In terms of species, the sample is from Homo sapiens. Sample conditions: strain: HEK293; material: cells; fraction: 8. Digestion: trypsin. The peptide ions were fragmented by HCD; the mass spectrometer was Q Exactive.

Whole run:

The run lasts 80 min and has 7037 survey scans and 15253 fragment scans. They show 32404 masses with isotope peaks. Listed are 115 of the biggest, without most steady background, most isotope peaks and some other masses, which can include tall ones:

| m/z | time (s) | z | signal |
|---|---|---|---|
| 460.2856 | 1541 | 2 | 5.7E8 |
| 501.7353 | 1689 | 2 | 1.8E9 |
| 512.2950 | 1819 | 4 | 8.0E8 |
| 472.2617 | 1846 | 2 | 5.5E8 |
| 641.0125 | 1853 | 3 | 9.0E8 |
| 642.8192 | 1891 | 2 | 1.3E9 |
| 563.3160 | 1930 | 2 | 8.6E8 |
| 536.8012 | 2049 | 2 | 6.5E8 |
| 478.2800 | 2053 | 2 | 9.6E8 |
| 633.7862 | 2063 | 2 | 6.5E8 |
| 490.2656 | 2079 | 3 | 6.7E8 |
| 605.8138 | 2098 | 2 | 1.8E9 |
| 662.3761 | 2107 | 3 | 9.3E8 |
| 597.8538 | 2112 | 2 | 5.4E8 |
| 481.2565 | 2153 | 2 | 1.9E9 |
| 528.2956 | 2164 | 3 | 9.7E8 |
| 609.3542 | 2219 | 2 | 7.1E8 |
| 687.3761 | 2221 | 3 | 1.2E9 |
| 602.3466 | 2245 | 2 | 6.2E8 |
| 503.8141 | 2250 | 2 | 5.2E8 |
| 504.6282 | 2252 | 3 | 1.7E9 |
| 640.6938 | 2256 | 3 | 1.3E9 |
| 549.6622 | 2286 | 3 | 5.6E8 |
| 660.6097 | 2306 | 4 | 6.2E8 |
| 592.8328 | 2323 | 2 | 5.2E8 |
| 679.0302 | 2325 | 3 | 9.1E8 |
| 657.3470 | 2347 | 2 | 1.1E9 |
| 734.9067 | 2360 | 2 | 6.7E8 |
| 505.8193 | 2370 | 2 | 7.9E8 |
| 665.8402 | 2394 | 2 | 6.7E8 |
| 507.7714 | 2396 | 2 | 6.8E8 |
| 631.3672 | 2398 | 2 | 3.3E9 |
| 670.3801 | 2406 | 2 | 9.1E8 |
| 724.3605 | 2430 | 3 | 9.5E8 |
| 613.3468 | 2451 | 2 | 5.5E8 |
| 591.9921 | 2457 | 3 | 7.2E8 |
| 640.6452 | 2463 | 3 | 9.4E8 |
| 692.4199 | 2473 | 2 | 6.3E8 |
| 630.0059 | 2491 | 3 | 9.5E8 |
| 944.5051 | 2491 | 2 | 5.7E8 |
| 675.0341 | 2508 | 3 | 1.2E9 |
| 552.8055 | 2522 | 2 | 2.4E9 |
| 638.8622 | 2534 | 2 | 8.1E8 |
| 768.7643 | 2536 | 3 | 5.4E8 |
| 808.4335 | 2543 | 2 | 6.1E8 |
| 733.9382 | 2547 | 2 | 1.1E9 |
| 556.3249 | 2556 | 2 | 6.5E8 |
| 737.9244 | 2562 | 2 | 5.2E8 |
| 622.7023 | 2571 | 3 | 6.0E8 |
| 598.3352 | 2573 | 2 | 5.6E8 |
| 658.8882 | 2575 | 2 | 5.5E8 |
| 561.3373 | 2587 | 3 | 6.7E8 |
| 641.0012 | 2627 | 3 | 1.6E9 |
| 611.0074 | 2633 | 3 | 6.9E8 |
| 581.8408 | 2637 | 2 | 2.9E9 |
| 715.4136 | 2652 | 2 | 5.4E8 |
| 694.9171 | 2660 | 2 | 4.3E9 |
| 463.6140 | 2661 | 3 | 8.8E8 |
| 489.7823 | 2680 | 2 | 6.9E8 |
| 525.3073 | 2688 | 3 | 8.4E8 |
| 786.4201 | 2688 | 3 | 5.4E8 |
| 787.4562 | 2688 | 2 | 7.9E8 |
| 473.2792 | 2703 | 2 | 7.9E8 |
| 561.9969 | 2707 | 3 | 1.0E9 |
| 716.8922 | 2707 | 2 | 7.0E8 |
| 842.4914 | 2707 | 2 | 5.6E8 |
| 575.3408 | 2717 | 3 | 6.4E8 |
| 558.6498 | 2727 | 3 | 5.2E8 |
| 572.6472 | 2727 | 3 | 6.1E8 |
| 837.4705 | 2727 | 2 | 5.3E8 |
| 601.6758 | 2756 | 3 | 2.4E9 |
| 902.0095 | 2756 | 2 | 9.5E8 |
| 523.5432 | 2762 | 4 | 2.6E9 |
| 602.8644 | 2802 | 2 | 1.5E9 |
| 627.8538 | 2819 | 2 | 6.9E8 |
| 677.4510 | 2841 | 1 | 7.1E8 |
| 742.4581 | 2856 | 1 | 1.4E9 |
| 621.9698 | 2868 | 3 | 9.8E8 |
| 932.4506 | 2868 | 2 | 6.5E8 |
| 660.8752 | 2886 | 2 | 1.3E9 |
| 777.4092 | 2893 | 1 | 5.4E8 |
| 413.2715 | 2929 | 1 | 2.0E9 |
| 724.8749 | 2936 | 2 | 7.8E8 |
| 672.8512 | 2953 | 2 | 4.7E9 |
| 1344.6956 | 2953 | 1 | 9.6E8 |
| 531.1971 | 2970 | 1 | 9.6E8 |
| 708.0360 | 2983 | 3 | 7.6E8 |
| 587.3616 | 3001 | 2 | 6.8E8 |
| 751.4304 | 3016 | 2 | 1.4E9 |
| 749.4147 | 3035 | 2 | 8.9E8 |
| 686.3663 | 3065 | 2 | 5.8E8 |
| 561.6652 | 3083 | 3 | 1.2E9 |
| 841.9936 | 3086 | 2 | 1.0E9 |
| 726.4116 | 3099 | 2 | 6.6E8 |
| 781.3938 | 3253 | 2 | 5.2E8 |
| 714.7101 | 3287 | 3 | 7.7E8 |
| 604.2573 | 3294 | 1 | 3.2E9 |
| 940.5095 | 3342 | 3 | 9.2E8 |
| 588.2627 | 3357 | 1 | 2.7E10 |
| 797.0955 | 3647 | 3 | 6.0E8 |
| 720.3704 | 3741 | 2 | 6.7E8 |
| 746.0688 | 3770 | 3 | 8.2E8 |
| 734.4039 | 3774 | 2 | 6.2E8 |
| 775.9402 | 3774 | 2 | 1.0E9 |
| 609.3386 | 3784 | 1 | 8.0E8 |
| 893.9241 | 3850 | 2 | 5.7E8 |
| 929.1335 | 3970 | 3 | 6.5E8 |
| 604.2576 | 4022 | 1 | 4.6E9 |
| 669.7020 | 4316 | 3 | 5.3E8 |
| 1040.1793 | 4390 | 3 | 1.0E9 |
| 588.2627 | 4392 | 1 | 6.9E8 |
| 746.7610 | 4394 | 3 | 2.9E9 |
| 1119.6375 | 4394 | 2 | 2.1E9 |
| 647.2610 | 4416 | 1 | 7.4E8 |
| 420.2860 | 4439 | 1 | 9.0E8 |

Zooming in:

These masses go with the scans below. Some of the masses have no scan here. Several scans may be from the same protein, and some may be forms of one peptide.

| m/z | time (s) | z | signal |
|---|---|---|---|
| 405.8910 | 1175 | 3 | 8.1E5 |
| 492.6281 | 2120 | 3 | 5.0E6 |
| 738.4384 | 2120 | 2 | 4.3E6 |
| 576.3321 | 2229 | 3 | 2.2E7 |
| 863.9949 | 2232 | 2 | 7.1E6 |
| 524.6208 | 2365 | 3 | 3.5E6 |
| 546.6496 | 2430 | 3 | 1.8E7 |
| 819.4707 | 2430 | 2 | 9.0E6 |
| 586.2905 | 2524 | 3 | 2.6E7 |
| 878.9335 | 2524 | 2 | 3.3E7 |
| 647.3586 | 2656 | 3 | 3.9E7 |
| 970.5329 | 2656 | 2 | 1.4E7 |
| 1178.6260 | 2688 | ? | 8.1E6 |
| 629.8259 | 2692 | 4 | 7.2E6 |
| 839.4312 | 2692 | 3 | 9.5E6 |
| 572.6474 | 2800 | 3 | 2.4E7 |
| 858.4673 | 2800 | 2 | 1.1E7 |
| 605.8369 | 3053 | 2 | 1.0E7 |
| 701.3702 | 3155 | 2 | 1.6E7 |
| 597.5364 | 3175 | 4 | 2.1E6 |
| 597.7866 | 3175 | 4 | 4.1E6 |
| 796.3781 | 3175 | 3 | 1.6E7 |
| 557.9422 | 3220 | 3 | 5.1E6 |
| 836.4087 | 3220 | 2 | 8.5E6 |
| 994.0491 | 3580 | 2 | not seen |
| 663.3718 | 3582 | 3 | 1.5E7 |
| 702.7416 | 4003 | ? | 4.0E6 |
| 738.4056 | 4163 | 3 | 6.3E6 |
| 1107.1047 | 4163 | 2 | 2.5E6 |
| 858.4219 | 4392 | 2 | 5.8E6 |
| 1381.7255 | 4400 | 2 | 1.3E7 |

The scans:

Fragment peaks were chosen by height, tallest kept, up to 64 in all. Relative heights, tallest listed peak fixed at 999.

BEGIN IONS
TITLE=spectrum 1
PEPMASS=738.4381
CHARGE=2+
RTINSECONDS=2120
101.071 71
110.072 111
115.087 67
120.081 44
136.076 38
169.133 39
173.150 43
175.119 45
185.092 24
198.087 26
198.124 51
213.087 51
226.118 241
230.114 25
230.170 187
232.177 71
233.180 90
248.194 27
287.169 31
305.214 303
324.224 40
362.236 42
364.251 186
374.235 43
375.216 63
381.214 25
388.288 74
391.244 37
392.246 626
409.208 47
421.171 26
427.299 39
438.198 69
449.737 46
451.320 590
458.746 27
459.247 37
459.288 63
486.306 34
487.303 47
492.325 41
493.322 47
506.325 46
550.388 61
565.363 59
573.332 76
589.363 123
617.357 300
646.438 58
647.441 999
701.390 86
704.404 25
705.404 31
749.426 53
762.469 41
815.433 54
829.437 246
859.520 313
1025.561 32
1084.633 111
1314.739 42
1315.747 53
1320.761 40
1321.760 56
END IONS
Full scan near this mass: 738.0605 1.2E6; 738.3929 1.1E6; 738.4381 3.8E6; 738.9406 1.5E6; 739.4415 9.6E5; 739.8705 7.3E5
Sequence: [+304.2071]-SPQPDPVK[+304.2071]
Conf.: 99%
Not ruled out: none close
From: Proliferation marker protein Ki-67 (MKI67, P46013)
Explained peaks: imm(Q) (101.071) | int PD-CO (185.092) | int PQ-CO (198.124) | int PD (213.087) | int PQ (226.118) | cleaved tag (305.214) | a1 (364.251) | b1 (392.246) | int PDPV (409.208) | int PQPD (438.198) | y1 (451.320) | y2 (550.388) | a3 (589.363) | b3 (617.357) | y3 (647.441) | y4 (762.469) | b5 (829.437) | y5 (859.520) | b7 (1025.561) | y7 (1084.633)

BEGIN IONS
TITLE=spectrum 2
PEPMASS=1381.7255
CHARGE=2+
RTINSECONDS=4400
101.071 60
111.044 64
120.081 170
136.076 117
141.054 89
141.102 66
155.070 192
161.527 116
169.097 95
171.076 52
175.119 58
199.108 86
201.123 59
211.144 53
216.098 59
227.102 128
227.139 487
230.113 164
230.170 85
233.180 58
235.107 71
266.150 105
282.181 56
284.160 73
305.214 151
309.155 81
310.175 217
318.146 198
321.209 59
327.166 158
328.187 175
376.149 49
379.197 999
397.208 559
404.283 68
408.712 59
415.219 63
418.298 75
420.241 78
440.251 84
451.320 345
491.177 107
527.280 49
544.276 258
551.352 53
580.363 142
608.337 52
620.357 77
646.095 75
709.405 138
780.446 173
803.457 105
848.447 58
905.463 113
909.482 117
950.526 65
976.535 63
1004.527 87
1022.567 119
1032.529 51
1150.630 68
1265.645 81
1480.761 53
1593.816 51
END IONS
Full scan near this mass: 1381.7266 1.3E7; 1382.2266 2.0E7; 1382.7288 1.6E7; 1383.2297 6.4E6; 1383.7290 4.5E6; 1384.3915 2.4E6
Sequence: [+42.0106]-ALTSFLPAPTQLSQDQLEAEEK[+304.2071]
Conf.: 99%
Not ruled out: none close
From: SNW domain-containing protein 1 (SNW1, Q13573)
Explained peaks: imm(Q) (101.071) | imm(F) (120.081) | b2 (227.139) | int PAP (266.150) | int LPA (282.181) | cleaved tag (305.214) | int PTQ-H2O (309.155) | b3-H2O (310.175) | int PTQ (327.166) | b3 (328.187) | b4-H2O (397.208) | b4 (415.219) | int PTQL (440.251) | y1 (451.320) | int PTQLS (527.280) | b5-H2O (544.276) | y2 (580.363) | int PAPTQL (608.337) | y3 (709.405) | y4 (780.446) | y5 (909.482) | y6 (1022.567) | y7 (1150.630) | y8 (1265.645) | y10 (1480.761) | y11 (1593.816)

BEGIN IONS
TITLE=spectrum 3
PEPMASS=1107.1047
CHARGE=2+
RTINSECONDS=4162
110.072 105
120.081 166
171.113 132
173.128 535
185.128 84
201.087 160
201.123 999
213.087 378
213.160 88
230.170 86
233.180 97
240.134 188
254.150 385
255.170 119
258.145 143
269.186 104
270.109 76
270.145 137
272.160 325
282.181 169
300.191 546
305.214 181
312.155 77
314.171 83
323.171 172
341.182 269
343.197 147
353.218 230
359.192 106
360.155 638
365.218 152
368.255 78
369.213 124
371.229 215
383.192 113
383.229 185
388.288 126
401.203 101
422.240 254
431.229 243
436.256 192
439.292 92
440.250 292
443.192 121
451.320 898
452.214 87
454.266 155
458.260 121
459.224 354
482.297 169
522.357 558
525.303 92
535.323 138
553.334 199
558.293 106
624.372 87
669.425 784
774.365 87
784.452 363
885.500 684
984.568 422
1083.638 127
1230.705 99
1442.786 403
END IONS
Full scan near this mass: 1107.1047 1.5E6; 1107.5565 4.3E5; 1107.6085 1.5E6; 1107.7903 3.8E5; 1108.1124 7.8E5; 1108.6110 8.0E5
Sequence: SLVASLAEPDFVVTDFAK[+304.2071]
Conf.: 99%
Not ruled out: none close
From: Ubiquitin-like modifier-activating enzyme 1 (UBA1, P22314)
Explained peaks: imm(F) (120.081) | int VA (171.113) | a2 (173.128) | int LA (185.128) | int AE (201.087) | b2 (201.123) | int PD (213.087) | int LV (213.160) | int VAS-H2O (240.134) | int ASL-H2O (254.150) | int VAS (258.145) | int ASL (272.160) | b3-H2O (282.181) | b3 (300.191) | cleaved tag (305.214) | int LAE (314.171) | int ASLA (343.197) | b4-H2O (353.218) | int PDF (360.155) | b4 (371.229) | int SLAE (401.203) | b5-H2O (440.250) | y1 (451.320) | b5 (458.260) | int PDFV (459.224) | y2 (522.357) | b6-H2O (553.334) | int PDFVV (558.293) | b7-H2O (624.372) | y3 (669.425) | y4 (784.452) | y5 (885.500) | y6 (984.568) | y7 (1083.638) | y8 (1230.705) | y10 (1442.786)

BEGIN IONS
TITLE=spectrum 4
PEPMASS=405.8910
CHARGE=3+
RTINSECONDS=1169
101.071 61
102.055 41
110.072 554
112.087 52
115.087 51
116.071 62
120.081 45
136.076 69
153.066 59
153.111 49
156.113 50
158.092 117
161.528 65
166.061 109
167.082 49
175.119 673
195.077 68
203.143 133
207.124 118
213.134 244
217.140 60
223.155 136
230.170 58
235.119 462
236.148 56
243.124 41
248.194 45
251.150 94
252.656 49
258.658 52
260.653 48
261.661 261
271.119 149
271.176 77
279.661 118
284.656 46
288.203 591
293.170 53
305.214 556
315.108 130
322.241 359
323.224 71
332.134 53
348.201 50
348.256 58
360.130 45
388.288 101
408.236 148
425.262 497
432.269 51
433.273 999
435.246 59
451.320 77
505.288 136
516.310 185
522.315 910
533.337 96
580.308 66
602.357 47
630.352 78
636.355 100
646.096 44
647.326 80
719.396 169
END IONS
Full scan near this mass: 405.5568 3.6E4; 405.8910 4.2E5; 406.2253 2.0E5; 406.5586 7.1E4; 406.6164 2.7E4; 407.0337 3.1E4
Sequence: [+304.2071]-QM[+15.9949]NPHIR
Conf.: 99%
Not ruled out: none close
From: Ubiquitin-like modifier-activating enzyme 1 (UBA1, P22314)
Explained peaks: imm(Q) (101.071) | imm(H) (110.072) | imm(R-NH3) (112.087) | y1-NH3 (158.092) | y1 (175.119) | int PH-CO (207.124) | y3 2+ (213.134) | int HI-CO (223.155) | int PH (235.119) | int HI (251.150) | y4 2+ (261.661) | y2-NH3 (271.176) | y2 (288.203) | cleaved tag (305.214) | int PHI (348.201) | y3-NH3 (408.236) | y3 (425.262) | b1 (433.273) | y4-NH3 (505.288) | b2-CH4SO (516.310) | y4 (522.315) | b2 (580.308) | b3-CH4SO (630.352) | y5 (636.355) | y6-CH4SO (719.396)

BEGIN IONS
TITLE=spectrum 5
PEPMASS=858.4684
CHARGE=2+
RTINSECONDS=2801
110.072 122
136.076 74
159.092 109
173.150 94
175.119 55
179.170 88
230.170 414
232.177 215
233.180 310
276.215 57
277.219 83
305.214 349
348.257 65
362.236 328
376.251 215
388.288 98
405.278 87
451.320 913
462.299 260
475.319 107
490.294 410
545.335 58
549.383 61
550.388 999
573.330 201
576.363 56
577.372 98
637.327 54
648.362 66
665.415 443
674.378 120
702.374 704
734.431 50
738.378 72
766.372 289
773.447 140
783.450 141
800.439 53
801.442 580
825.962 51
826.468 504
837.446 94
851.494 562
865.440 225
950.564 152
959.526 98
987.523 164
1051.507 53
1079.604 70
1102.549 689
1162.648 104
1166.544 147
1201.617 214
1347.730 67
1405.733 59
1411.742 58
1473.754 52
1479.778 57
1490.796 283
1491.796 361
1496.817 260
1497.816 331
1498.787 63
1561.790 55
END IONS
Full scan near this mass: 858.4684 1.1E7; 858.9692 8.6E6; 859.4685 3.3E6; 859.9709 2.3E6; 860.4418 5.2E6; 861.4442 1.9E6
Sequence: [+304.2071]-GQM[+15.9949]EVWDVK[+304.2071]
Conf.: 99%
Not ruled out: none close
From: Eukaryotic translation initiation factor 2A (EIF2A, Q9BY44)
Explained peaks: imm(W) (159.092) | cleaved tag (305.214) | b1 (362.236) | y1 (451.320) | a2 (462.299) | b2 (490.294) | y2 (550.388) | b3-CH4SO (573.330) | b3 (637.327) | y3 (665.415) | b4-CH4SO (702.374) | a4 (738.378) | b4 (766.372) | b5-CH4SO (801.442) | p-CH4SO 2+ (826.468) | a5 (837.446) | y4 (851.494) | b5 (865.440) | y5 (950.564) | b6-CH4SO (987.523) | y6 (1079.604) | b7-CH4SO (1102.549) | y7-CH4SO (1162.648) | b7 (1166.544) | b8-CH4SO (1201.617)

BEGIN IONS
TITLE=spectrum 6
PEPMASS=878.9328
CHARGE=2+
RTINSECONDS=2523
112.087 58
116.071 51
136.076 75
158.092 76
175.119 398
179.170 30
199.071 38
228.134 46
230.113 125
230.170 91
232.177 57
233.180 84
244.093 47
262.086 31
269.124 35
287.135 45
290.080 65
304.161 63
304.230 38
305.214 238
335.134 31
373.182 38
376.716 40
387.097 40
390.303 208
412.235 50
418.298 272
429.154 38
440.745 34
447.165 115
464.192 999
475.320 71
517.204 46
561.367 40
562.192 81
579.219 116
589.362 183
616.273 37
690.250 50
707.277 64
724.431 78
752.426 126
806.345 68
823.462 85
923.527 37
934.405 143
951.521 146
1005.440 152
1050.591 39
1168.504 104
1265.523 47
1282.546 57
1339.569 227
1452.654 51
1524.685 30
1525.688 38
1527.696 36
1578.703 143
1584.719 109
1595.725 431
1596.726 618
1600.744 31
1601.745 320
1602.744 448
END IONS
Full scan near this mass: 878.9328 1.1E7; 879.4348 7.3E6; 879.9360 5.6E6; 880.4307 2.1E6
Sequence: [+304.2071]-LGNYAGAVQDC[+57.0215]ER
Conf.: 99%
Not ruled out: none close
From: Small glutamine-rich tetratricopeptide repeat-containing protein alpha (SGTA, O43765)
Explained peaks: imm(R-NH3) (112.087) | imm(Y) (136.076) | y1-NH3 (158.092) | y1 (175.119) | int VQ (228.134) | int QD (244.093) | int C[+57.0215]E-CO (262.086) | y2-NH3 (287.135) | int C[+57.0215]E (290.080) | y2 (304.161) | cleaved tag (305.214) | int GNY (335.134) | a1 (390.303) | b1 (418.298) | y3-NH3 (447.165) | y3 (464.192) | b2 (475.320) | a3 (561.367) | y4-NH3 (562.192) | y4 (579.219) | b3 (589.362) | y5-NH3 (690.250) | y5 (707.277) | a4 (724.431) | b4 (752.426) | y6 (806.345) | b5 (823.462) | a7 (923.527) | y8 (934.405) | b7 (951.521) | y9 (1005.440) | b8 (1050.591) | y10 (1168.504) | y11-NH3 (1265.523) | y11 (1282.546) | y12 (1339.569)

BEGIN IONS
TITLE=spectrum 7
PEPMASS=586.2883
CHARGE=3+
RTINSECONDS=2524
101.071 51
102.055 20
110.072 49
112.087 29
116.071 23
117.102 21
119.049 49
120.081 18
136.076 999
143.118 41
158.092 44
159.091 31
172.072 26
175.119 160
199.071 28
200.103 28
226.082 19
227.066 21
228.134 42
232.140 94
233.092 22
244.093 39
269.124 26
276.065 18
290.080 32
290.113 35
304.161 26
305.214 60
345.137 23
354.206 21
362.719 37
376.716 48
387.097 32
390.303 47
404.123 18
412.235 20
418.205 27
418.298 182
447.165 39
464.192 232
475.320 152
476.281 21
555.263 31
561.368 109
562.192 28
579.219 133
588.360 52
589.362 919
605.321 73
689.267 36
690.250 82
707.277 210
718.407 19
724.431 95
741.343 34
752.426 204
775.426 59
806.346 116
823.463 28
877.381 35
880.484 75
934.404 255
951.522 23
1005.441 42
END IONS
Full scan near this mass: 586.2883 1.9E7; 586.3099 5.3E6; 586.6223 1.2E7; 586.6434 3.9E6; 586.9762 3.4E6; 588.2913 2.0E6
Same neutral mass as scan 6, in a different charge state and at about the same time. Shared peaks include scan 6's y1, y2, y3, y4, y5, y6, y8 and y9.
Sequence: [+304.2071]-LGNYAGAVQDC[+57.0215]ER
Conf.: 90%
Not ruled out: none close
From: Small glutamine-rich tetratricopeptide repeat-containing protein alpha (SGTA, O43765)
Explained peaks: imm(Q) (101.071) | imm(E) (102.055) | imm(R-NH3) (112.087) | imm(Y) (136.076) | y1-NH3 (158.092) | int GN (172.072) | y1 (175.119) | int AGA (200.103) | int VQ (228.134) | int QD (244.093) | int DC[+57.0215] (276.065) | int C[+57.0215]E (290.080) | y4 2+ (290.113) | y2 (304.161) | cleaved tag (305.214) | y5-H2O 2+ (345.137) | a1 (390.303) | int QDC[+57.0215] (404.123) | b1 (418.298) | y3-NH3 (447.165) | y3 (464.192) | b2 (475.320) | a3 (561.368) | y4-NH3 (562.192) | y4 (579.219) | b3 (589.362) | y5-H2O (689.267) | y5-NH3 (690.250) | y5 (707.277) | a4 (724.431) | b4 (752.426) | y6 (806.346) | b5 (823.463) | y7 (877.381) | b6 (880.484) | y8 (934.404) | b7 (951.522) | y9 (1005.441)

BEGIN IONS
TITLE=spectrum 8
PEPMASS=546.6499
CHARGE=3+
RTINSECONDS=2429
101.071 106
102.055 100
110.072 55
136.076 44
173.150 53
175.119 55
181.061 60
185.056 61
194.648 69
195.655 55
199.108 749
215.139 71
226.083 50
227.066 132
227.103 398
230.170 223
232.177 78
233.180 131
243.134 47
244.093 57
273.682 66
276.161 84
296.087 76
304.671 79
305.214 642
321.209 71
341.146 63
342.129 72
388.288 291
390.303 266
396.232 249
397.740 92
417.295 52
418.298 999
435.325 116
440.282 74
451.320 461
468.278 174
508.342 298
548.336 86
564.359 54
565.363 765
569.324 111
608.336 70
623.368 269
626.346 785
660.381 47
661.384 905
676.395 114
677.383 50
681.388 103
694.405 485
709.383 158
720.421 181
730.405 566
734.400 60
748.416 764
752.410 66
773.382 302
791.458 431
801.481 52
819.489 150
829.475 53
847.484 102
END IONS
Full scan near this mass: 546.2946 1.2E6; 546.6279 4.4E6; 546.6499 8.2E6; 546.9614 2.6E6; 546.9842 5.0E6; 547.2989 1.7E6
Sequence: [+304.2071]-LQDSVPENK[+304.2071]
Conf.: 99%
Not ruled out: none close
From: Proliferation marker protein Ki-67 (MKI67, P46013)
Explained peaks: imm(Q) (101.071) | imm(E) (102.055) | int PE-CO (199.108) | int PE (227.103) | int QD (244.093) | cleaved tag (305.214) | int PEN (341.146) | a1 (390.303) | y4 2+ (396.232) | b1 (418.298) | y1 (451.320) | y2-NH3 (548.336) | y2 (565.363) | b3 (661.384) | y3-H2O (676.395) | y3-NH3 (677.383) | y3 (694.405) | a4 (720.421) | b4-H2O (730.405) | b4 (748.416) | y4 (791.458) | a5 (819.489) | b5-H2O (829.475) | b5 (847.484)

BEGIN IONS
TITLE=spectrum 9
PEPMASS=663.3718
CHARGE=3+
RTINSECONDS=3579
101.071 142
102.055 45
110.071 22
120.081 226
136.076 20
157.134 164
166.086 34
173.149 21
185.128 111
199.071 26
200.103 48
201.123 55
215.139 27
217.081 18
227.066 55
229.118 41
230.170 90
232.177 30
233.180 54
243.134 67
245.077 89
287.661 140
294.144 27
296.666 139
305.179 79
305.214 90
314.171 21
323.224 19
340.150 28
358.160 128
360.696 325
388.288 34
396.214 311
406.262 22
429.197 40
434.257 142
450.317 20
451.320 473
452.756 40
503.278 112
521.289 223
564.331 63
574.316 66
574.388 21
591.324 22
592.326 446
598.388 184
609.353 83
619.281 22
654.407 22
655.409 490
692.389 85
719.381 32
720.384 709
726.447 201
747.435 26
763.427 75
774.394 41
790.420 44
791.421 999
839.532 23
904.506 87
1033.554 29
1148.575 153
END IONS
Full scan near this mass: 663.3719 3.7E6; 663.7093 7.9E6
Sequence: [+304.2071]-ESAQAIEDLAGFK[+304.2071] as its M+1 isotope
Conf.: 99%
Not ruled out: none close
From: Proliferation marker protein Ki-67 (MKI67, P46013)
Explained peaks: imm(Q) (101.071) | imm(E) (102.055) | imm(F) (120.081) | int AI-CO (157.134) | int AI (185.128) | int AQ (200.103) | int DL-CO (201.123) | int IE-CO (215.139) | int ED-CO (217.081) | int ED-H2O (227.066) | int DL (229.118) | int IE (243.134) | int ED (245.077) | cleaved tag (305.214) | int AIE (314.171) | int IED-H2O (340.150) | int IED (358.160) | a1 (406.262) | int AIED (429.197) | b1 (434.257) | y1 (451.320) | b2-H2O (503.278) | b2 (521.289) | a3 (564.331) | b3-H2O (574.316) | b3 (592.326) | y2 (598.388) | y3 (655.409) | a4 (692.389) | b4 (720.384) | y4 (726.447) | a5 (763.427) | b5-NH3 (774.394) | b5 (791.421) | y5 (839.532) | b6 (904.506) | b7 (1033.554) | b8 (1148.575)

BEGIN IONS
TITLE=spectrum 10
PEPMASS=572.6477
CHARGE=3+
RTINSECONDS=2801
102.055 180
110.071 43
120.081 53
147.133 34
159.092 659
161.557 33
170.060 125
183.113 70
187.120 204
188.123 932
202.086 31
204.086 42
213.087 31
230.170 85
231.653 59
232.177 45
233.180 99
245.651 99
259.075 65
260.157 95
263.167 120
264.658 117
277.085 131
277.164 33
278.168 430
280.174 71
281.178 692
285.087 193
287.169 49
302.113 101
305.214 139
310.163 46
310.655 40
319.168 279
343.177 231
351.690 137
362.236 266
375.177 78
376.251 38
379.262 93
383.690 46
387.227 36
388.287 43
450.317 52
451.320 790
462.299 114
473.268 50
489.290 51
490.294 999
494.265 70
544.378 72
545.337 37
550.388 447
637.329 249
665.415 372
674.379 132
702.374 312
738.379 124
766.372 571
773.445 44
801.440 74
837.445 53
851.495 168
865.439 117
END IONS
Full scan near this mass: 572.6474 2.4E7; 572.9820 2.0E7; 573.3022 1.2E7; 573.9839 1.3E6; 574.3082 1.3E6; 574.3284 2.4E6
The same neutral mass as scan 5, in a different charge state and at about the same time. The peaks in common include that scan's b2, b3, b4, b5, y1, y2, y3 and y4.
Sequence: [+304.2071]-GQM[+15.9949]EVWDVK[+304.2071]
Conf.: 99%
Not ruled out: none close
From: Eukaryotic translation initiation factor 2A (EIF2A, Q9BY44)
Explained peaks: imm(E) (102.055) | imm(W) (159.092) | int M[+15.9949]E-H2O (259.075) | int M[+15.9949]E (277.085) | int WD (302.113) | cleaved tag (305.214) | b1 (362.236) | y1 (451.320) | a2 (462.299) | b2-NH3 (473.268) | b2 (490.294) | y2 (550.388) | b3 (637.329) | y3 (665.415) | b4-CH4SO (702.374) | a4 (738.379) | b4 (766.372) | b5-CH4SO (801.440) | a5 (837.445) | y4 (851.495) | b5 (865.439)

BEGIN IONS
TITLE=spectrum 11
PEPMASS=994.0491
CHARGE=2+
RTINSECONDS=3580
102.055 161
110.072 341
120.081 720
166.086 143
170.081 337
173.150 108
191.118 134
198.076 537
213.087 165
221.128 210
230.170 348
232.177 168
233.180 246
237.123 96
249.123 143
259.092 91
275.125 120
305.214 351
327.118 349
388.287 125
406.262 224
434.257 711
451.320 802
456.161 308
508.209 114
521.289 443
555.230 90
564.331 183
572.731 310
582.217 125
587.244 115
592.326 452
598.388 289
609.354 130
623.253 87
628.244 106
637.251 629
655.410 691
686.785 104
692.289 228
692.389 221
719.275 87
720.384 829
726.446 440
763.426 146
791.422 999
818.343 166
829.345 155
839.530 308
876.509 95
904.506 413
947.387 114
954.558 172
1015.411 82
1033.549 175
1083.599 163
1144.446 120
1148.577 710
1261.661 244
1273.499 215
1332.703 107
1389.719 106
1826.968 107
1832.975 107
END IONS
Sequence: [+304.2071]-ESAQAIEDLAGFK[+304.2071]
Conf.: 99%
Not ruled out: none close
From: Proliferation marker protein Ki-67 (MKI67, P46013)
Explained peaks: imm(E) (102.055) | imm(F) (120.081) | cleaved tag (305.214) | a1 (406.262) | b1 (434.257) | y1 (451.320) | b2 (521.289) | a3 (564.331) | b3 (592.326) | y2 (598.388) | y3 (655.410) | a4 (692.389) | b4 (720.384) | y4 (726.446) | a5 (763.426) | b5 (791.422) | y5 (839.530) | a6 (876.509) | b6 (904.506) | y6 (954.558) | b7 (1033.549) | y7 (1083.599) | b8 (1148.577) | b9 (1261.661) | b10 (1332.703) | b11 (1389.719)

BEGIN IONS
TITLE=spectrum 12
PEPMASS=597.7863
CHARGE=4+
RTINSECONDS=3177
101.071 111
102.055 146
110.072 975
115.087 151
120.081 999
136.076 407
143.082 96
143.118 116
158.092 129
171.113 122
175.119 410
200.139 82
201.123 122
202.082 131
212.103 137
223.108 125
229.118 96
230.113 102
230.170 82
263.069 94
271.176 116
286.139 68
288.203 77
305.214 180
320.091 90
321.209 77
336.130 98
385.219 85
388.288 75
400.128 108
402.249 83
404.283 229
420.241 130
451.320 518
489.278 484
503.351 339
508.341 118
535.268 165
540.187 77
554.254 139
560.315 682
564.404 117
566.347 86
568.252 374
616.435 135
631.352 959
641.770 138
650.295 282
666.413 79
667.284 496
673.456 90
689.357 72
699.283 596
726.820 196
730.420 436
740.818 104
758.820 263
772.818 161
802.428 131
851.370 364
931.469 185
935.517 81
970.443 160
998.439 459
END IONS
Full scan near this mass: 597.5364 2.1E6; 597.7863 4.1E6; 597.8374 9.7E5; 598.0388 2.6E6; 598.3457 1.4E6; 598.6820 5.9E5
Sequence: [+304.2071]-DDDSNFHM[+15.9949]DFIVAASNLR as its M+1 isotope
Conf.: 99%
Not ruled out: none close
From: Ubiquitin-like modifier-activating enzyme 1 (UBA1, P22314)
Explained peaks: imm(H) (110.072) | int AA-CO (115.087) | imm(F) (120.081) | int AA (143.082) | int VA-CO (143.118) | y1-NH3 (158.092) | int VA (171.113) | y1 (175.119) | int SN (202.082) | int AAS-H2O (212.103) | int AAS (230.113) | int M[+15.9949]D (263.069) | y2-NH3 (271.176) | y2 (288.203) | cleaved tag (305.214) | y3-NH3 (385.219) | int HM[+15.9949]D (400.128) | y3 (402.249) | b1 (420.241) | y4 (489.278) | b2 (535.268) | y5 (560.315) | b7 2+ (568.252) | y6 (631.352) | b8 2+ (641.770) | b3 (650.295) | b9 2+ (699.283) | y7 (730.420) | b10 2+ (772.818) | b5 (851.370) | a6 (970.443) | b6 (998.439)

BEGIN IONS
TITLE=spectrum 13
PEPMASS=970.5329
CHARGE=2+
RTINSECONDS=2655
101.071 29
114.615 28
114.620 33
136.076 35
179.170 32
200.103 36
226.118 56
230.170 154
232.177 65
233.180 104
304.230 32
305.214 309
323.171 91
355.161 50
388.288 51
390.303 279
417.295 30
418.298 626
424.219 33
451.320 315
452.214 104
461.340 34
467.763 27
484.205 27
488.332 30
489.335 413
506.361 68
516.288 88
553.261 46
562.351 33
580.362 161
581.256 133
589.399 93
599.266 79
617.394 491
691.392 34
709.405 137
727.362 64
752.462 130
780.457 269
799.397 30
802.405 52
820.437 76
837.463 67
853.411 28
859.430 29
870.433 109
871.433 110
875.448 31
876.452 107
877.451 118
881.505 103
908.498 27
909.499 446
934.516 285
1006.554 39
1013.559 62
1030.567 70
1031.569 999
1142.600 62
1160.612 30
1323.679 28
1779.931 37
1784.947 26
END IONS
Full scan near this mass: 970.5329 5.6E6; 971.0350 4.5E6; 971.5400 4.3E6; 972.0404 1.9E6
Sequence: [+304.2071]-LAQYEPPQEEK[+304.2071]
Conf.: 99%
Not ruled out: none close
From: c-Myc-binding protein (MYCBP, Q99417)
Explained peaks: imm(Q) (101.071) | imm(Y) (136.076) | int AQ (200.103) | int PQ (226.118) | cleaved tag (305.214) | int PPQ (323.171) | int PQE (355.161) | a1 (390.303) | b1 (418.298) | y1 (451.320) | int EPPQ (452.214) | a2 (461.340) | y5 2+ (467.763) | int PQEE (484.205) | b2 (489.335) | y6 2+ (516.288) | y2-H2O (562.351) | y2 (580.362) | int PPQEE (581.256) | a3 (589.399) | b3 (617.394) | y3-H2O (691.392) | y3 (709.405) | a4 (752.462) | b4 (780.457) | y4-NH3 (820.437) | y4 (837.463) | a5 (881.505) | b5 (909.499) | y5 (934.516) | b6 (1006.554) | y6-H2O (1013.559) | y6 (1031.569) | y7-H2O (1142.600) | y7 (1160.612) | y8 (1323.679)

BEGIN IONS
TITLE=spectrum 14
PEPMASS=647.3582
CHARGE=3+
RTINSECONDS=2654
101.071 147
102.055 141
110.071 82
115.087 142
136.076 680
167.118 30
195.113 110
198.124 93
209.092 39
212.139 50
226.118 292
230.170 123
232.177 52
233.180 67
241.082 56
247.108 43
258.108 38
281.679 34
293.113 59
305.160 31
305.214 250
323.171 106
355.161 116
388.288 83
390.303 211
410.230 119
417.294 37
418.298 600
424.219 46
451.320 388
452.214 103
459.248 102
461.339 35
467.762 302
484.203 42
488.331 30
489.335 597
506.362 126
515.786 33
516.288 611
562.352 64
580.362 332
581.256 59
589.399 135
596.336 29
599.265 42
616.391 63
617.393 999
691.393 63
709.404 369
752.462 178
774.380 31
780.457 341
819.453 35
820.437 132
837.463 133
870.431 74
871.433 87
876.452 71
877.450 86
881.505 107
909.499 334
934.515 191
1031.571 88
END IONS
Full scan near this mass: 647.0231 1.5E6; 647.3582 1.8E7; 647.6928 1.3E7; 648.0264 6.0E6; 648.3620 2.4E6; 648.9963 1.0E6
Same neutral mass as scan 13, at another charge and at about the same time. The peaks in common include scan 13's y1, y2, y3, y4, y5, y5 2+, y6 and y6 2+.
Sequence: [+304.2071]-LAQYEPPQEEK[+304.2071]
Conf.: 99%
Not ruled out: none close
From: c-Myc-binding protein (MYCBP, Q99417)
Explained peaks: imm(Q) (101.071) | imm(E) (102.055) | imm(Y) (136.076) | int PP-CO (167.118) | int PP (195.113) | int PQ-CO (198.124) | int PQ (226.118) | int QE (258.108) | y2-H2O 2+ (281.679) | int YE (293.113) | cleaved tag (305.214) | int PPQ (323.171) | int PQE (355.161) | a1 (390.303) | y4-H2O 2+ (410.230) | b1 (418.298) | y1 (451.320) | int EPPQ (452.214) | y5-NH3 2+ (459.248) | a2 (461.339) | y5 2+ (467.762) | int PQEE (484.203) | b2 (489.335) | y6 2+ (516.288) | y2-H2O (562.352) | y2 (580.362) | int PPQEE (581.256) | a3 (589.399) | b3 (617.393) | y3-H2O (691.393) | y3 (709.404) | a4 (752.462) | b4 (780.457) | y4-H2O (819.453) | y4-NH3 (820.437) | y4 (837.463) | a5 (881.505) | b5 (909.499) | y5 (934.515) | y6 (1031.571)

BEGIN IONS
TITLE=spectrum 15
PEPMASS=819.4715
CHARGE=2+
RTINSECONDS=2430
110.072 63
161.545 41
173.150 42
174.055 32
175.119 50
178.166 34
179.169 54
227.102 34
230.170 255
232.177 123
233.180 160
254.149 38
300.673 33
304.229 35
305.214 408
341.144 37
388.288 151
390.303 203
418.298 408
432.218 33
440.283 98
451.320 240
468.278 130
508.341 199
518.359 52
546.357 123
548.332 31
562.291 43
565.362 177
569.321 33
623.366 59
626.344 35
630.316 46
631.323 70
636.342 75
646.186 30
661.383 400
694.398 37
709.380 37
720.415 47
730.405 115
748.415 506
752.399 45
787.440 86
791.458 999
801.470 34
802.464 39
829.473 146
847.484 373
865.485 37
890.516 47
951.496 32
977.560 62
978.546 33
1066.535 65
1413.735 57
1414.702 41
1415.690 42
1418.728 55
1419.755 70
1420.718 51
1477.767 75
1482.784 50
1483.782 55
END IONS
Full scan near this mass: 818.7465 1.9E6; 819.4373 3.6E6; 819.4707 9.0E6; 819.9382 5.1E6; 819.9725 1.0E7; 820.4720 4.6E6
Same neutral mass as scan 8, in a different charge state and at about the same time. Shared peaks include scan 8's b1, b3, b4, b5, y1, y2 and y4.
Sequence: [+304.2071]-LQDSVPENK[+304.2071]
Conf.: 99%
Not ruled out: none close
From: Proliferation marker protein Ki-67 (MKI67, P46013)
Explained peaks: int PE (227.102) | cleaved tag (305.214) | int PEN (341.144) | a1 (390.303) | b1 (418.298) | y1 (451.320) | a2 (518.359) | b2 (546.357) | y2-NH3 (548.332) | y2 (565.362) | b3 (661.383) | b4-H2O (730.405) | b4 (748.415) | y4 (791.458) | b5-H2O (829.473) | b5 (847.484) | y6 (977.560)

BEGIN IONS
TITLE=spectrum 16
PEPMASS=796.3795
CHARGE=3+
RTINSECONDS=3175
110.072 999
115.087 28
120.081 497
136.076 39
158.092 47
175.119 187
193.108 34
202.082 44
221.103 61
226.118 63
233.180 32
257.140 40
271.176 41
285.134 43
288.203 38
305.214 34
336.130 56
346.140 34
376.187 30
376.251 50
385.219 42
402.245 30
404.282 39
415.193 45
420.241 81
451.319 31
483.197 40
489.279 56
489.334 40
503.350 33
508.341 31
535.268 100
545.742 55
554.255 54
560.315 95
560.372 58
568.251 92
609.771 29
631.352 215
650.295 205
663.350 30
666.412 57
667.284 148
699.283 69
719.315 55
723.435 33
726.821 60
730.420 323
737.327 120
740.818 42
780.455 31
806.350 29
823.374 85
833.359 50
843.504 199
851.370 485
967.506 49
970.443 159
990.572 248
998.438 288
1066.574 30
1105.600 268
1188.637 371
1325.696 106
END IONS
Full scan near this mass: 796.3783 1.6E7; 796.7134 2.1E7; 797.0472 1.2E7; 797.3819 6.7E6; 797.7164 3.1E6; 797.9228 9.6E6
Sequence: [+304.2071]-DDDSNFHM[+15.9949]DFIVAASNLR
Conf.: 99%
Not ruled out: none close
From: Ubiquitin-like modifier-activating enzyme 1 (UBA1, P22314)
Explained peaks: imm(H) (110.072) | imm(F) (120.081) | y1-NH3 (158.092) | y1 (175.119) | int SN (202.082) | int FH-CO (257.140) | y2-NH3 (271.176) | int FH (285.134) | y2 (288.203) | cleaved tag (305.214) | int DFI (376.187) | y3-NH3 (385.219) | y3 (402.245) | b1 (420.241) | y4 (489.279) | b2 (535.268) | y5 (560.315) | b7 2+ (568.251) | y6 (631.352) | b3 (650.295) | b9 2+ (699.283) | b4-H2O (719.315) | y7 (730.420) | b4 (737.327) | a5 (823.374) | b5-H2O (833.359) | y8 (843.504) | b5 (851.370) | a6 (970.443) | y9 (990.572) | b6 (998.438) | y10 (1105.600) | y11-CH4SO (1188.637) | y12-CH4SO (1325.696)

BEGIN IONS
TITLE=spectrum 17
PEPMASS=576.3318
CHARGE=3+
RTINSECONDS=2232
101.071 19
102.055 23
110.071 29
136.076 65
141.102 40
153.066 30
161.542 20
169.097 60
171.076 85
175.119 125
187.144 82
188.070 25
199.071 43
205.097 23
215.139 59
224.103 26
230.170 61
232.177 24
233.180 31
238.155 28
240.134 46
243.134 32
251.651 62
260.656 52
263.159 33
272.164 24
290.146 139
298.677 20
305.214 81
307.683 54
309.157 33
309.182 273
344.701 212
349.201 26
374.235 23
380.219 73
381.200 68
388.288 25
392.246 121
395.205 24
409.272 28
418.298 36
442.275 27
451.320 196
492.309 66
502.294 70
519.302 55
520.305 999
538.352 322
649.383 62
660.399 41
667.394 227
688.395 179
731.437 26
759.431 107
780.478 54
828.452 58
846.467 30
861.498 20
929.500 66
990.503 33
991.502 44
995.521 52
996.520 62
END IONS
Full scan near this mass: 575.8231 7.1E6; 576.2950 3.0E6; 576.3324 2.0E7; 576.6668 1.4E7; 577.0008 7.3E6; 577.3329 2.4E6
Sequence: [+304.2071]-SQPAASTLESK[+304.2071]
Conf.: 99%
Not ruled out: none close
From: Proliferation marker protein Ki-67 (MKI67, P46013)
Explained peaks: imm(Q) (101.071) | imm(E) (102.055) | int PA-CO (141.102) | int PA (169.097) | int TL-CO (187.144) | int TL (215.139) | int PAA (240.134) | int LE (243.134) | cleaved tag (305.214) | b1 (392.246) | y1 (451.320) | a2 (492.309) | b2-H2O (502.294) | b2 (520.305) | y2 (538.352) | y3-H2O (649.383) | a4 (660.399) | y3 (667.394) | b4 (688.395) | a5 (731.437) | b5 (759.431) | y4 (780.478) | b6-H2O (828.452) | b6 (846.467) | b7-H2O (929.500)

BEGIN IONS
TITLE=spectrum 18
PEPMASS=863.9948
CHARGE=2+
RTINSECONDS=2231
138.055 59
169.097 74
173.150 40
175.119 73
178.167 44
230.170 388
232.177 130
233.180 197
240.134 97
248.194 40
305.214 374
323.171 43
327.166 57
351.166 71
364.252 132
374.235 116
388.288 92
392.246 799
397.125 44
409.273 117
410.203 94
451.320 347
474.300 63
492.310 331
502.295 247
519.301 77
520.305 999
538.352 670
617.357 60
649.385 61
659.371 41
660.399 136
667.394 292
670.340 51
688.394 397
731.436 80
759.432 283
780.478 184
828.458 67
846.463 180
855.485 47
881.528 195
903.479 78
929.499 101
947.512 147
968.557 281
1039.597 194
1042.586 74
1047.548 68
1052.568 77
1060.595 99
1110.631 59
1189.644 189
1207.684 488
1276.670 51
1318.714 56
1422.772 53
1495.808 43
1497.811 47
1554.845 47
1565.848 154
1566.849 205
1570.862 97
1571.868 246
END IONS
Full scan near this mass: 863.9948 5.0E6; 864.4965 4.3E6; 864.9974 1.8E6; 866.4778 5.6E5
The same neutral mass as scan 17, in a different charge state and at about the same time. The peaks in common include scan 17's b2, b4, b5, b6, y1, y2, y3 and y4.
Sequence: [+304.2071]-SQPAASTLESK[+304.2071]
Conf.: 99%
Not ruled out: none close
From: Proliferation marker protein Ki-67 (MKI67, P46013)
Explained peaks: int PA (169.097) | int PAA (240.134) | cleaved tag (305.214) | int PAAS (327.166) | a1 (364.252) | b1 (392.246) | y1 (451.320) | a2 (492.310) | b2-H2O (502.295) | b2 (520.305) | y2 (538.352) | b3 (617.357) | y3-H2O (649.385) | y10-H2O 2+ (659.371) | a4 (660.399) | y3 (667.394) | b4 (688.394) | a5 (731.436) | b5 (759.432) | y4 (780.478) | b6-H2O (828.458) | b6 (846.463) | p-NH3 2+ (855.485) | y5 (881.528) | b7-H2O (929.499) | b7 (947.512) | y6 (968.557) | y7 (1039.597) | b8-H2O (1042.586) | b8 (1060.595) | y8 (1110.631) | b9 (1189.644) | y9 (1207.684) | b10 (1276.670) | y10-NH3 (1318.714)

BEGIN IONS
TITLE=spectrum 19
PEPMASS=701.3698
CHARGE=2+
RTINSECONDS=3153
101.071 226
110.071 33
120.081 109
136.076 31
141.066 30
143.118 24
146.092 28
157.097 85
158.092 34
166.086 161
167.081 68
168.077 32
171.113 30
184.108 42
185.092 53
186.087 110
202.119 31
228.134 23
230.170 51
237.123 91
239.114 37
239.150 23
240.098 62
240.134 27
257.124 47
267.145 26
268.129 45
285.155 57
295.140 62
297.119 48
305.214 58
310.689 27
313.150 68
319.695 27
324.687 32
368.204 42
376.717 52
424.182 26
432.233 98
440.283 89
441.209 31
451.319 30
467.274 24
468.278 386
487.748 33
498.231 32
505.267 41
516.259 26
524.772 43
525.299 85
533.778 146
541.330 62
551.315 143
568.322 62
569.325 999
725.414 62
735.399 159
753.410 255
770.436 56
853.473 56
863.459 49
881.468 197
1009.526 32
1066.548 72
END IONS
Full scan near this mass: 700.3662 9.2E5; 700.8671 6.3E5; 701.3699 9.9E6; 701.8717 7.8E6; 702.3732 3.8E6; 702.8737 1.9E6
Sequence: [+304.2071]-YTPSQQGVAF
Conf.: 99%
Not ruled out: none close
From: SNW domain-containing protein 1 (SNW1, Q13573)
Explained peaks: imm(Q) (101.071) | imm(F) (120.081) | imm(Y) (136.076) | int VA-CO (143.118) | int GV (157.097) | int QG-CO (158.092) | y1 (166.086) | int PS-H2O (167.081) | int VA (171.113) | int PS (185.092) | int QG (186.087) | int GVA (228.134) | y2 (237.123) | int QQ (257.124) | int QGV (285.155) | int PSQ-H2O (295.140) | cleaved tag (305.214) | int PSQ (313.150) | a1 (440.283) | int PSQQ (441.209) | b1 (468.278) | int PSQQG (498.231) | a2 (541.330) | b2-H2O (551.315) | b2 (569.325) | a4 (725.414) | b4-H2O (735.399) | b4 (753.410) | a5 (853.473) | b5-H2O (863.459) | b5 (881.468) | b6 (1009.526) | b7 (1066.548)

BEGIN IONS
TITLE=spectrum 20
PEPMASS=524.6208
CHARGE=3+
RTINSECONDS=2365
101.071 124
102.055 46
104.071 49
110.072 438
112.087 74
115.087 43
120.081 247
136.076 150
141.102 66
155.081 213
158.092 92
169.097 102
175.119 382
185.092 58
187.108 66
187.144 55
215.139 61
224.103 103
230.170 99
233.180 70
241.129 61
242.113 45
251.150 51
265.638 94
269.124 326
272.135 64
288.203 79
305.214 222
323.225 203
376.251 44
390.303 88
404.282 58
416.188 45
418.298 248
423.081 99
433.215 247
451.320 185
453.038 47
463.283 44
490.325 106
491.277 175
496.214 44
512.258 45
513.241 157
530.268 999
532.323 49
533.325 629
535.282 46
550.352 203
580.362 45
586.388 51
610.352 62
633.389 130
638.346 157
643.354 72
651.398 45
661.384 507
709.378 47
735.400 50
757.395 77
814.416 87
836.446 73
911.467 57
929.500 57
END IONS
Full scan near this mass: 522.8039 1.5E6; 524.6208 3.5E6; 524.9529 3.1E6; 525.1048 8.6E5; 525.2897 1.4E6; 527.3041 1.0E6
Sequence: [+304.2071]-LDQPGNLPGSNR
Conf.: 99%
Not ruled out: none close
From: Proliferation marker protein Ki-67 (MKI67, P46013)
Explained peaks: imm(Q) (101.071) | imm(R-NH3) (112.087) | int PG (155.081) | y1-NH3 (158.092) | y1 (175.119) | int PGS-H2O (224.103) | int PGS (242.113) | y5 2+ (265.638) | int PGN (269.124) | y2-NH3 (272.135) | cleaved tag (305.214) | a1 (390.303) | y4-NH3 (416.188) | b1 (418.298) | y4 (433.215) | y5-H2O (512.258) | y5-NH3 (513.241) | y5 (530.268) | b2 (533.325) | a3 (633.389) | y6 (643.354) | b3 (661.384) | y7 (757.395) | y8 (814.416) | y9 (911.467) | b6 (929.500)

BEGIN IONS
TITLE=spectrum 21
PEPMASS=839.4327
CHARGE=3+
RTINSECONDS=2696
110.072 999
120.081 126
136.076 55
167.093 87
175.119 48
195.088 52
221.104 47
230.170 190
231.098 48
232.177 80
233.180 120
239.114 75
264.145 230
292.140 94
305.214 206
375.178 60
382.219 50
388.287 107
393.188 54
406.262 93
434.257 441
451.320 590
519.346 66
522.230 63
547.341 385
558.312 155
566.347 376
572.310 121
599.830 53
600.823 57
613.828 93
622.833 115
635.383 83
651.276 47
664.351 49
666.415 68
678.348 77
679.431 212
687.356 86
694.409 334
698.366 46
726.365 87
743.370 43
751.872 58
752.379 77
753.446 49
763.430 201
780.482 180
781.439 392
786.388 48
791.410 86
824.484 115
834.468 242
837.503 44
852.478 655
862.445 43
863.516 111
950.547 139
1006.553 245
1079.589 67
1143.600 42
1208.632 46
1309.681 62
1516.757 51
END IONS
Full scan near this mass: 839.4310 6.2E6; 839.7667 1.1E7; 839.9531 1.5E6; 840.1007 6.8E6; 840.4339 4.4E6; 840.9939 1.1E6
Sequence: [+304.2071]-ELFSAPGHTEESM[+15.9949]TIDK[+304.2071]
Conf.: 99%
Not ruled out: none close
From: Proliferation marker protein Ki-67 (MKI67, P46013)
Explained peaks: imm(H) (110.072) | imm(F) (120.081) | int GH-CO (167.093) | int GH (195.088) | int HT-H2O (221.104) | int TE (231.098) | int HT (239.114) | int PGH (292.140) | cleaved tag (305.214) | int PGHT (393.188) | a1 (406.262) | b1 (434.257) | y1 (451.320) | a2 (519.346) | int PGHTE (522.230) | b2 (547.341) | y2 (566.347) | b8 2+ (572.310) | b9-H2O 2+ (613.828) | b9 2+ (622.833) | int PGHTEE (651.276) | a3 (666.415) | b10-H2O 2+ (678.348) | y3 (679.431) | b10 2+ (687.356) | b3 (694.409) | b11 2+ (751.872) | b11 2+ iso1 (752.379) | a4 (753.446) | b4-H2O (763.430) | y4 (780.482) | b4 (781.439) | b12-H2O 2+ (786.388) | a5 (824.484) | b5-H2O (834.468) | b5 (852.478) | y5-CH4SO (863.516) | y6-CH4SO (950.547) | b7 (1006.553) | y7-CH4SO (1079.589) | y8-CH4SO (1208.632) | y9-CH4SO (1309.681)

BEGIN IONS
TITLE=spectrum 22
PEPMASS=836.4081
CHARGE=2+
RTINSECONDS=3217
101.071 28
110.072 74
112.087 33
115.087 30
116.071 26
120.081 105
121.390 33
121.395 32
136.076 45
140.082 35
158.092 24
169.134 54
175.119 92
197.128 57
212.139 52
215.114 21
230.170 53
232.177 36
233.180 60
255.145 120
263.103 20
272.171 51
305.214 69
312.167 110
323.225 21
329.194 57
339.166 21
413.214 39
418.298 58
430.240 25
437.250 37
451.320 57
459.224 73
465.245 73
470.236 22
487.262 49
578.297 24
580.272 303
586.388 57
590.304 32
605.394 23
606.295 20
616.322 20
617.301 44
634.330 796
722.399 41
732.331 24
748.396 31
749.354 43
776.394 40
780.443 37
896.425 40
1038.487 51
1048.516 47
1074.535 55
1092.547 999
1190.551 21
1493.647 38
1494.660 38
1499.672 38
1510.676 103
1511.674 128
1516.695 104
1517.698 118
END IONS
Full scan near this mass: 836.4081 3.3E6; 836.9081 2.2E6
Sequence: [+304.2071]-C[+57.0215]DPVFDFGTGPR
Conf.: 99%
Not ruled out: none close
From: Eukaryotic translation initiation factor 2A (EIF2A, Q9BY44)
Explained peaks: imm(R-NH3) (112.087) | imm(F) (120.081) | y1-NH3 (158.092) | int PV-CO (169.134) | y1 (175.119) | int PV (197.128) | y2-NH3 (255.145) | int FD (263.103) | y2 (272.171) | cleaved tag (305.214) | y3-NH3 (312.167) | y3 (329.194) | y4-NH3 (413.214) | y4 (430.240) | a1 (437.250) | int DPVF (459.224) | b1 (465.245) | y5-NH3 (470.236) | y5 (487.262) | b2 (580.272) | int PVFDF (606.295) | y6-H2O (616.322) | y6-NH3 (617.301) | y6 (634.330) | y7-NH3 (732.331) | a4 (748.396) | y7 (749.354) | b4 (776.394) | y8 (896.425) | b6 (1038.487) | y10-H2O (1074.535) | y10 (1092.547) | y11-NH3 (1190.551)

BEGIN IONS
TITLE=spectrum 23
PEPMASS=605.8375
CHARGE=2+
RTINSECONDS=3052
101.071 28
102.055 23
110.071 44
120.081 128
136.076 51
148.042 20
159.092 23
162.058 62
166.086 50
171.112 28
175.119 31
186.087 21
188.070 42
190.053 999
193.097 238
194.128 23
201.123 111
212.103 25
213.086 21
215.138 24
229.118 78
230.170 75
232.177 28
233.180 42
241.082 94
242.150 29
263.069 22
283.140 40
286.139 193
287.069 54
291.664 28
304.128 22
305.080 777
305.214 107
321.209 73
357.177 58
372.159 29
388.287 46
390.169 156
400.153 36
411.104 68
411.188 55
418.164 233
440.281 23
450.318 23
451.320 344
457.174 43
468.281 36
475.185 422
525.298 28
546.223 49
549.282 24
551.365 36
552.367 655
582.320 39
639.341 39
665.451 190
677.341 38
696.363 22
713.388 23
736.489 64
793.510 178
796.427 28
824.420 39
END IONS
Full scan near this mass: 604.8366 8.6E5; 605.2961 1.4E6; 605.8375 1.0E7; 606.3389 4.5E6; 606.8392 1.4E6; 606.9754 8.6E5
Sequence: [+42.0106]-M[+15.9949]DLGAITK[+304.2071]
Conf.: 99%
Not ruled out: none close
From: Phosphoacetylglucosamine mutase (PGM3, O95394)
Explained peaks: a1 (162.058) | int LG (171.112) | b1 (190.053) | int DL-CO (201.123) | int IT (215.138) | int DL (229.118) | b2-CH4SO (241.082) | int LGA (242.150) | int DLG (286.139) | b2-H2O (287.069) | b2 (305.080) | cleaved tag (305.214) | int DLGA (357.177) | a3 (390.169) | b3-H2O (400.153) | b4-CH4SO (411.188) | b3 (418.164) | y1 (451.320) | b4-H2O (457.174) | b4 (475.185) | b5 (546.223) | y2 (552.367) | y3 (665.451) | y4 (736.489) | y5 (793.510)

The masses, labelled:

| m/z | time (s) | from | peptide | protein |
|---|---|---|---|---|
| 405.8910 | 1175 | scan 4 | [+304.2071]-QM[+15.9949]NPHIR | UBA1 |
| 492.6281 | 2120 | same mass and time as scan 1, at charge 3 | [+304.2071]-SPQPDPVK[+304.2071] | MKI67 |
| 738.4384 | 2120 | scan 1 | [+304.2071]-SPQPDPVK[+304.2071] | MKI67 |
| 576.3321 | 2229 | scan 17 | [+304.2071]-SQPAASTLESK[+304.2071] | MKI67 |
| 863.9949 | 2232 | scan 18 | [+304.2071]-SQPAASTLESK[+304.2071] | MKI67 |
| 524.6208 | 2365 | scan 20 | [+304.2071]-LDQPGNLPGSNR | MKI67 |
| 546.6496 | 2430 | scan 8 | [+304.2071]-LQDSVPENK[+304.2071] | MKI67 |
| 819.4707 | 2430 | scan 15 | [+304.2071]-LQDSVPENK[+304.2071] | MKI67 |
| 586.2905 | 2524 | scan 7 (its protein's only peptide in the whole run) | [+304.2071]-LGNYAGAVQDC[+57.0215]ER | SGTA (rests on one peptide) |
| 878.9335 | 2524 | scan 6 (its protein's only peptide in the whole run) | [+304.2071]-LGNYAGAVQDC[+57.0215]ER | SGTA (rests on one peptide) |
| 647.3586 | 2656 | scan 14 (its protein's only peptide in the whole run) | [+304.2071]-LAQYEPPQEEK[+304.2071] | MYCBP (rests on one peptide) |
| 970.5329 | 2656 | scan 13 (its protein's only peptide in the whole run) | [+304.2071]-LAQYEPPQEEK[+304.2071] | MYCBP (rests on one peptide) |
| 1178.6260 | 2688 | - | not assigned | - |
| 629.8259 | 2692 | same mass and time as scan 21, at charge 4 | [+304.2071]-ELFSAPGHTEESM[+15.9949]TIDK[+304.2071] | MKI67 |
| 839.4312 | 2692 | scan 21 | [+304.2071]-ELFSAPGHTEESM[+15.9949]TIDK[+304.2071] | MKI67 |
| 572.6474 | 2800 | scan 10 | [+304.2071]-GQM[+15.9949]EVWDVK[+304.2071] | EIF2A |
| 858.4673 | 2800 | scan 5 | [+304.2071]-GQM[+15.9949]EVWDVK[+304.2071] | EIF2A |
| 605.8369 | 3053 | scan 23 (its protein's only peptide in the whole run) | [+42.0106]-M[+15.9949]DLGAITK[+304.2071] | PGM3 (rests on one peptide) |
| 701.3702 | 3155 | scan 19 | [+304.2071]-YTPSQQGVAF | SNW1 |
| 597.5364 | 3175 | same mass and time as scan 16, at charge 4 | [+304.2071]-DDDSNFHM[+15.9949]DFIVAASNLR | UBA1 |
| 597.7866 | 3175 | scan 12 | [+304.2071]-DDDSNFHM[+15.9949]DFIVAASNLR as its M+1 isotope | UBA1 |
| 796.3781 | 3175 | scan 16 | [+304.2071]-DDDSNFHM[+15.9949]DFIVAASNLR | UBA1 |
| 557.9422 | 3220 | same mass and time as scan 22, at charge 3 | [+304.2071]-C[+57.0215]DPVFDFGTGPR | EIF2A |
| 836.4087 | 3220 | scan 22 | [+304.2071]-C[+57.0215]DPVFDFGTGPR | EIF2A |
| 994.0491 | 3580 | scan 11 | [+304.2071]-ESAQAIEDLAGFK[+304.2071] | MKI67 |
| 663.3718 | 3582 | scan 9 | [+304.2071]-ESAQAIEDLAGFK[+304.2071] as its M+1 isotope | MKI67 |
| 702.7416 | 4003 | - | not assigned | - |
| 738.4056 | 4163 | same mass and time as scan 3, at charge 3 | SLVASLAEPDFVVTDFAK[+304.2071] | UBA1 |
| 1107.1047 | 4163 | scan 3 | SLVASLAEPDFVVTDFAK[+304.2071] | UBA1 |
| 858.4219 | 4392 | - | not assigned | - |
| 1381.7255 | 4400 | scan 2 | [+42.0106]-ALTSFLPAPTQLSQDQLEAEEK[+304.2071] | SNW1 |

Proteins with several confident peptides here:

- Scans 1, 8, 9, 11, 15, 17, 18, 20 and 21: 6 peptides of Proliferation marker protein Ki-67 (MKI67, P46013). These scans cover residues 1806-1817, 1983-1990, 2564-2580, 2792-2804, 3079-3087 and 3207-3217 of its 3256 residues.
- Scans 2 and 19: 2 peptides of SNW domain-containing protein 1 (SNW1, Q13573). These scans cover residues 2-23 and 179-188 of its 536 residues.
- Scans 3, 4, 12 and 16: 3 peptides of Ubiquitin-like modifier-activating enzyme 1 (UBA1, P22314). These scans cover residues 305-322, 538-544 and 852-869 of its 1058 residues.
- Scans 5, 10 and 22: 2 peptides of Eukaryotic translation initiation factor 2A (EIF2A, Q9BY44). These scans cover residues 306-317 and 339-347 of its 585 residues.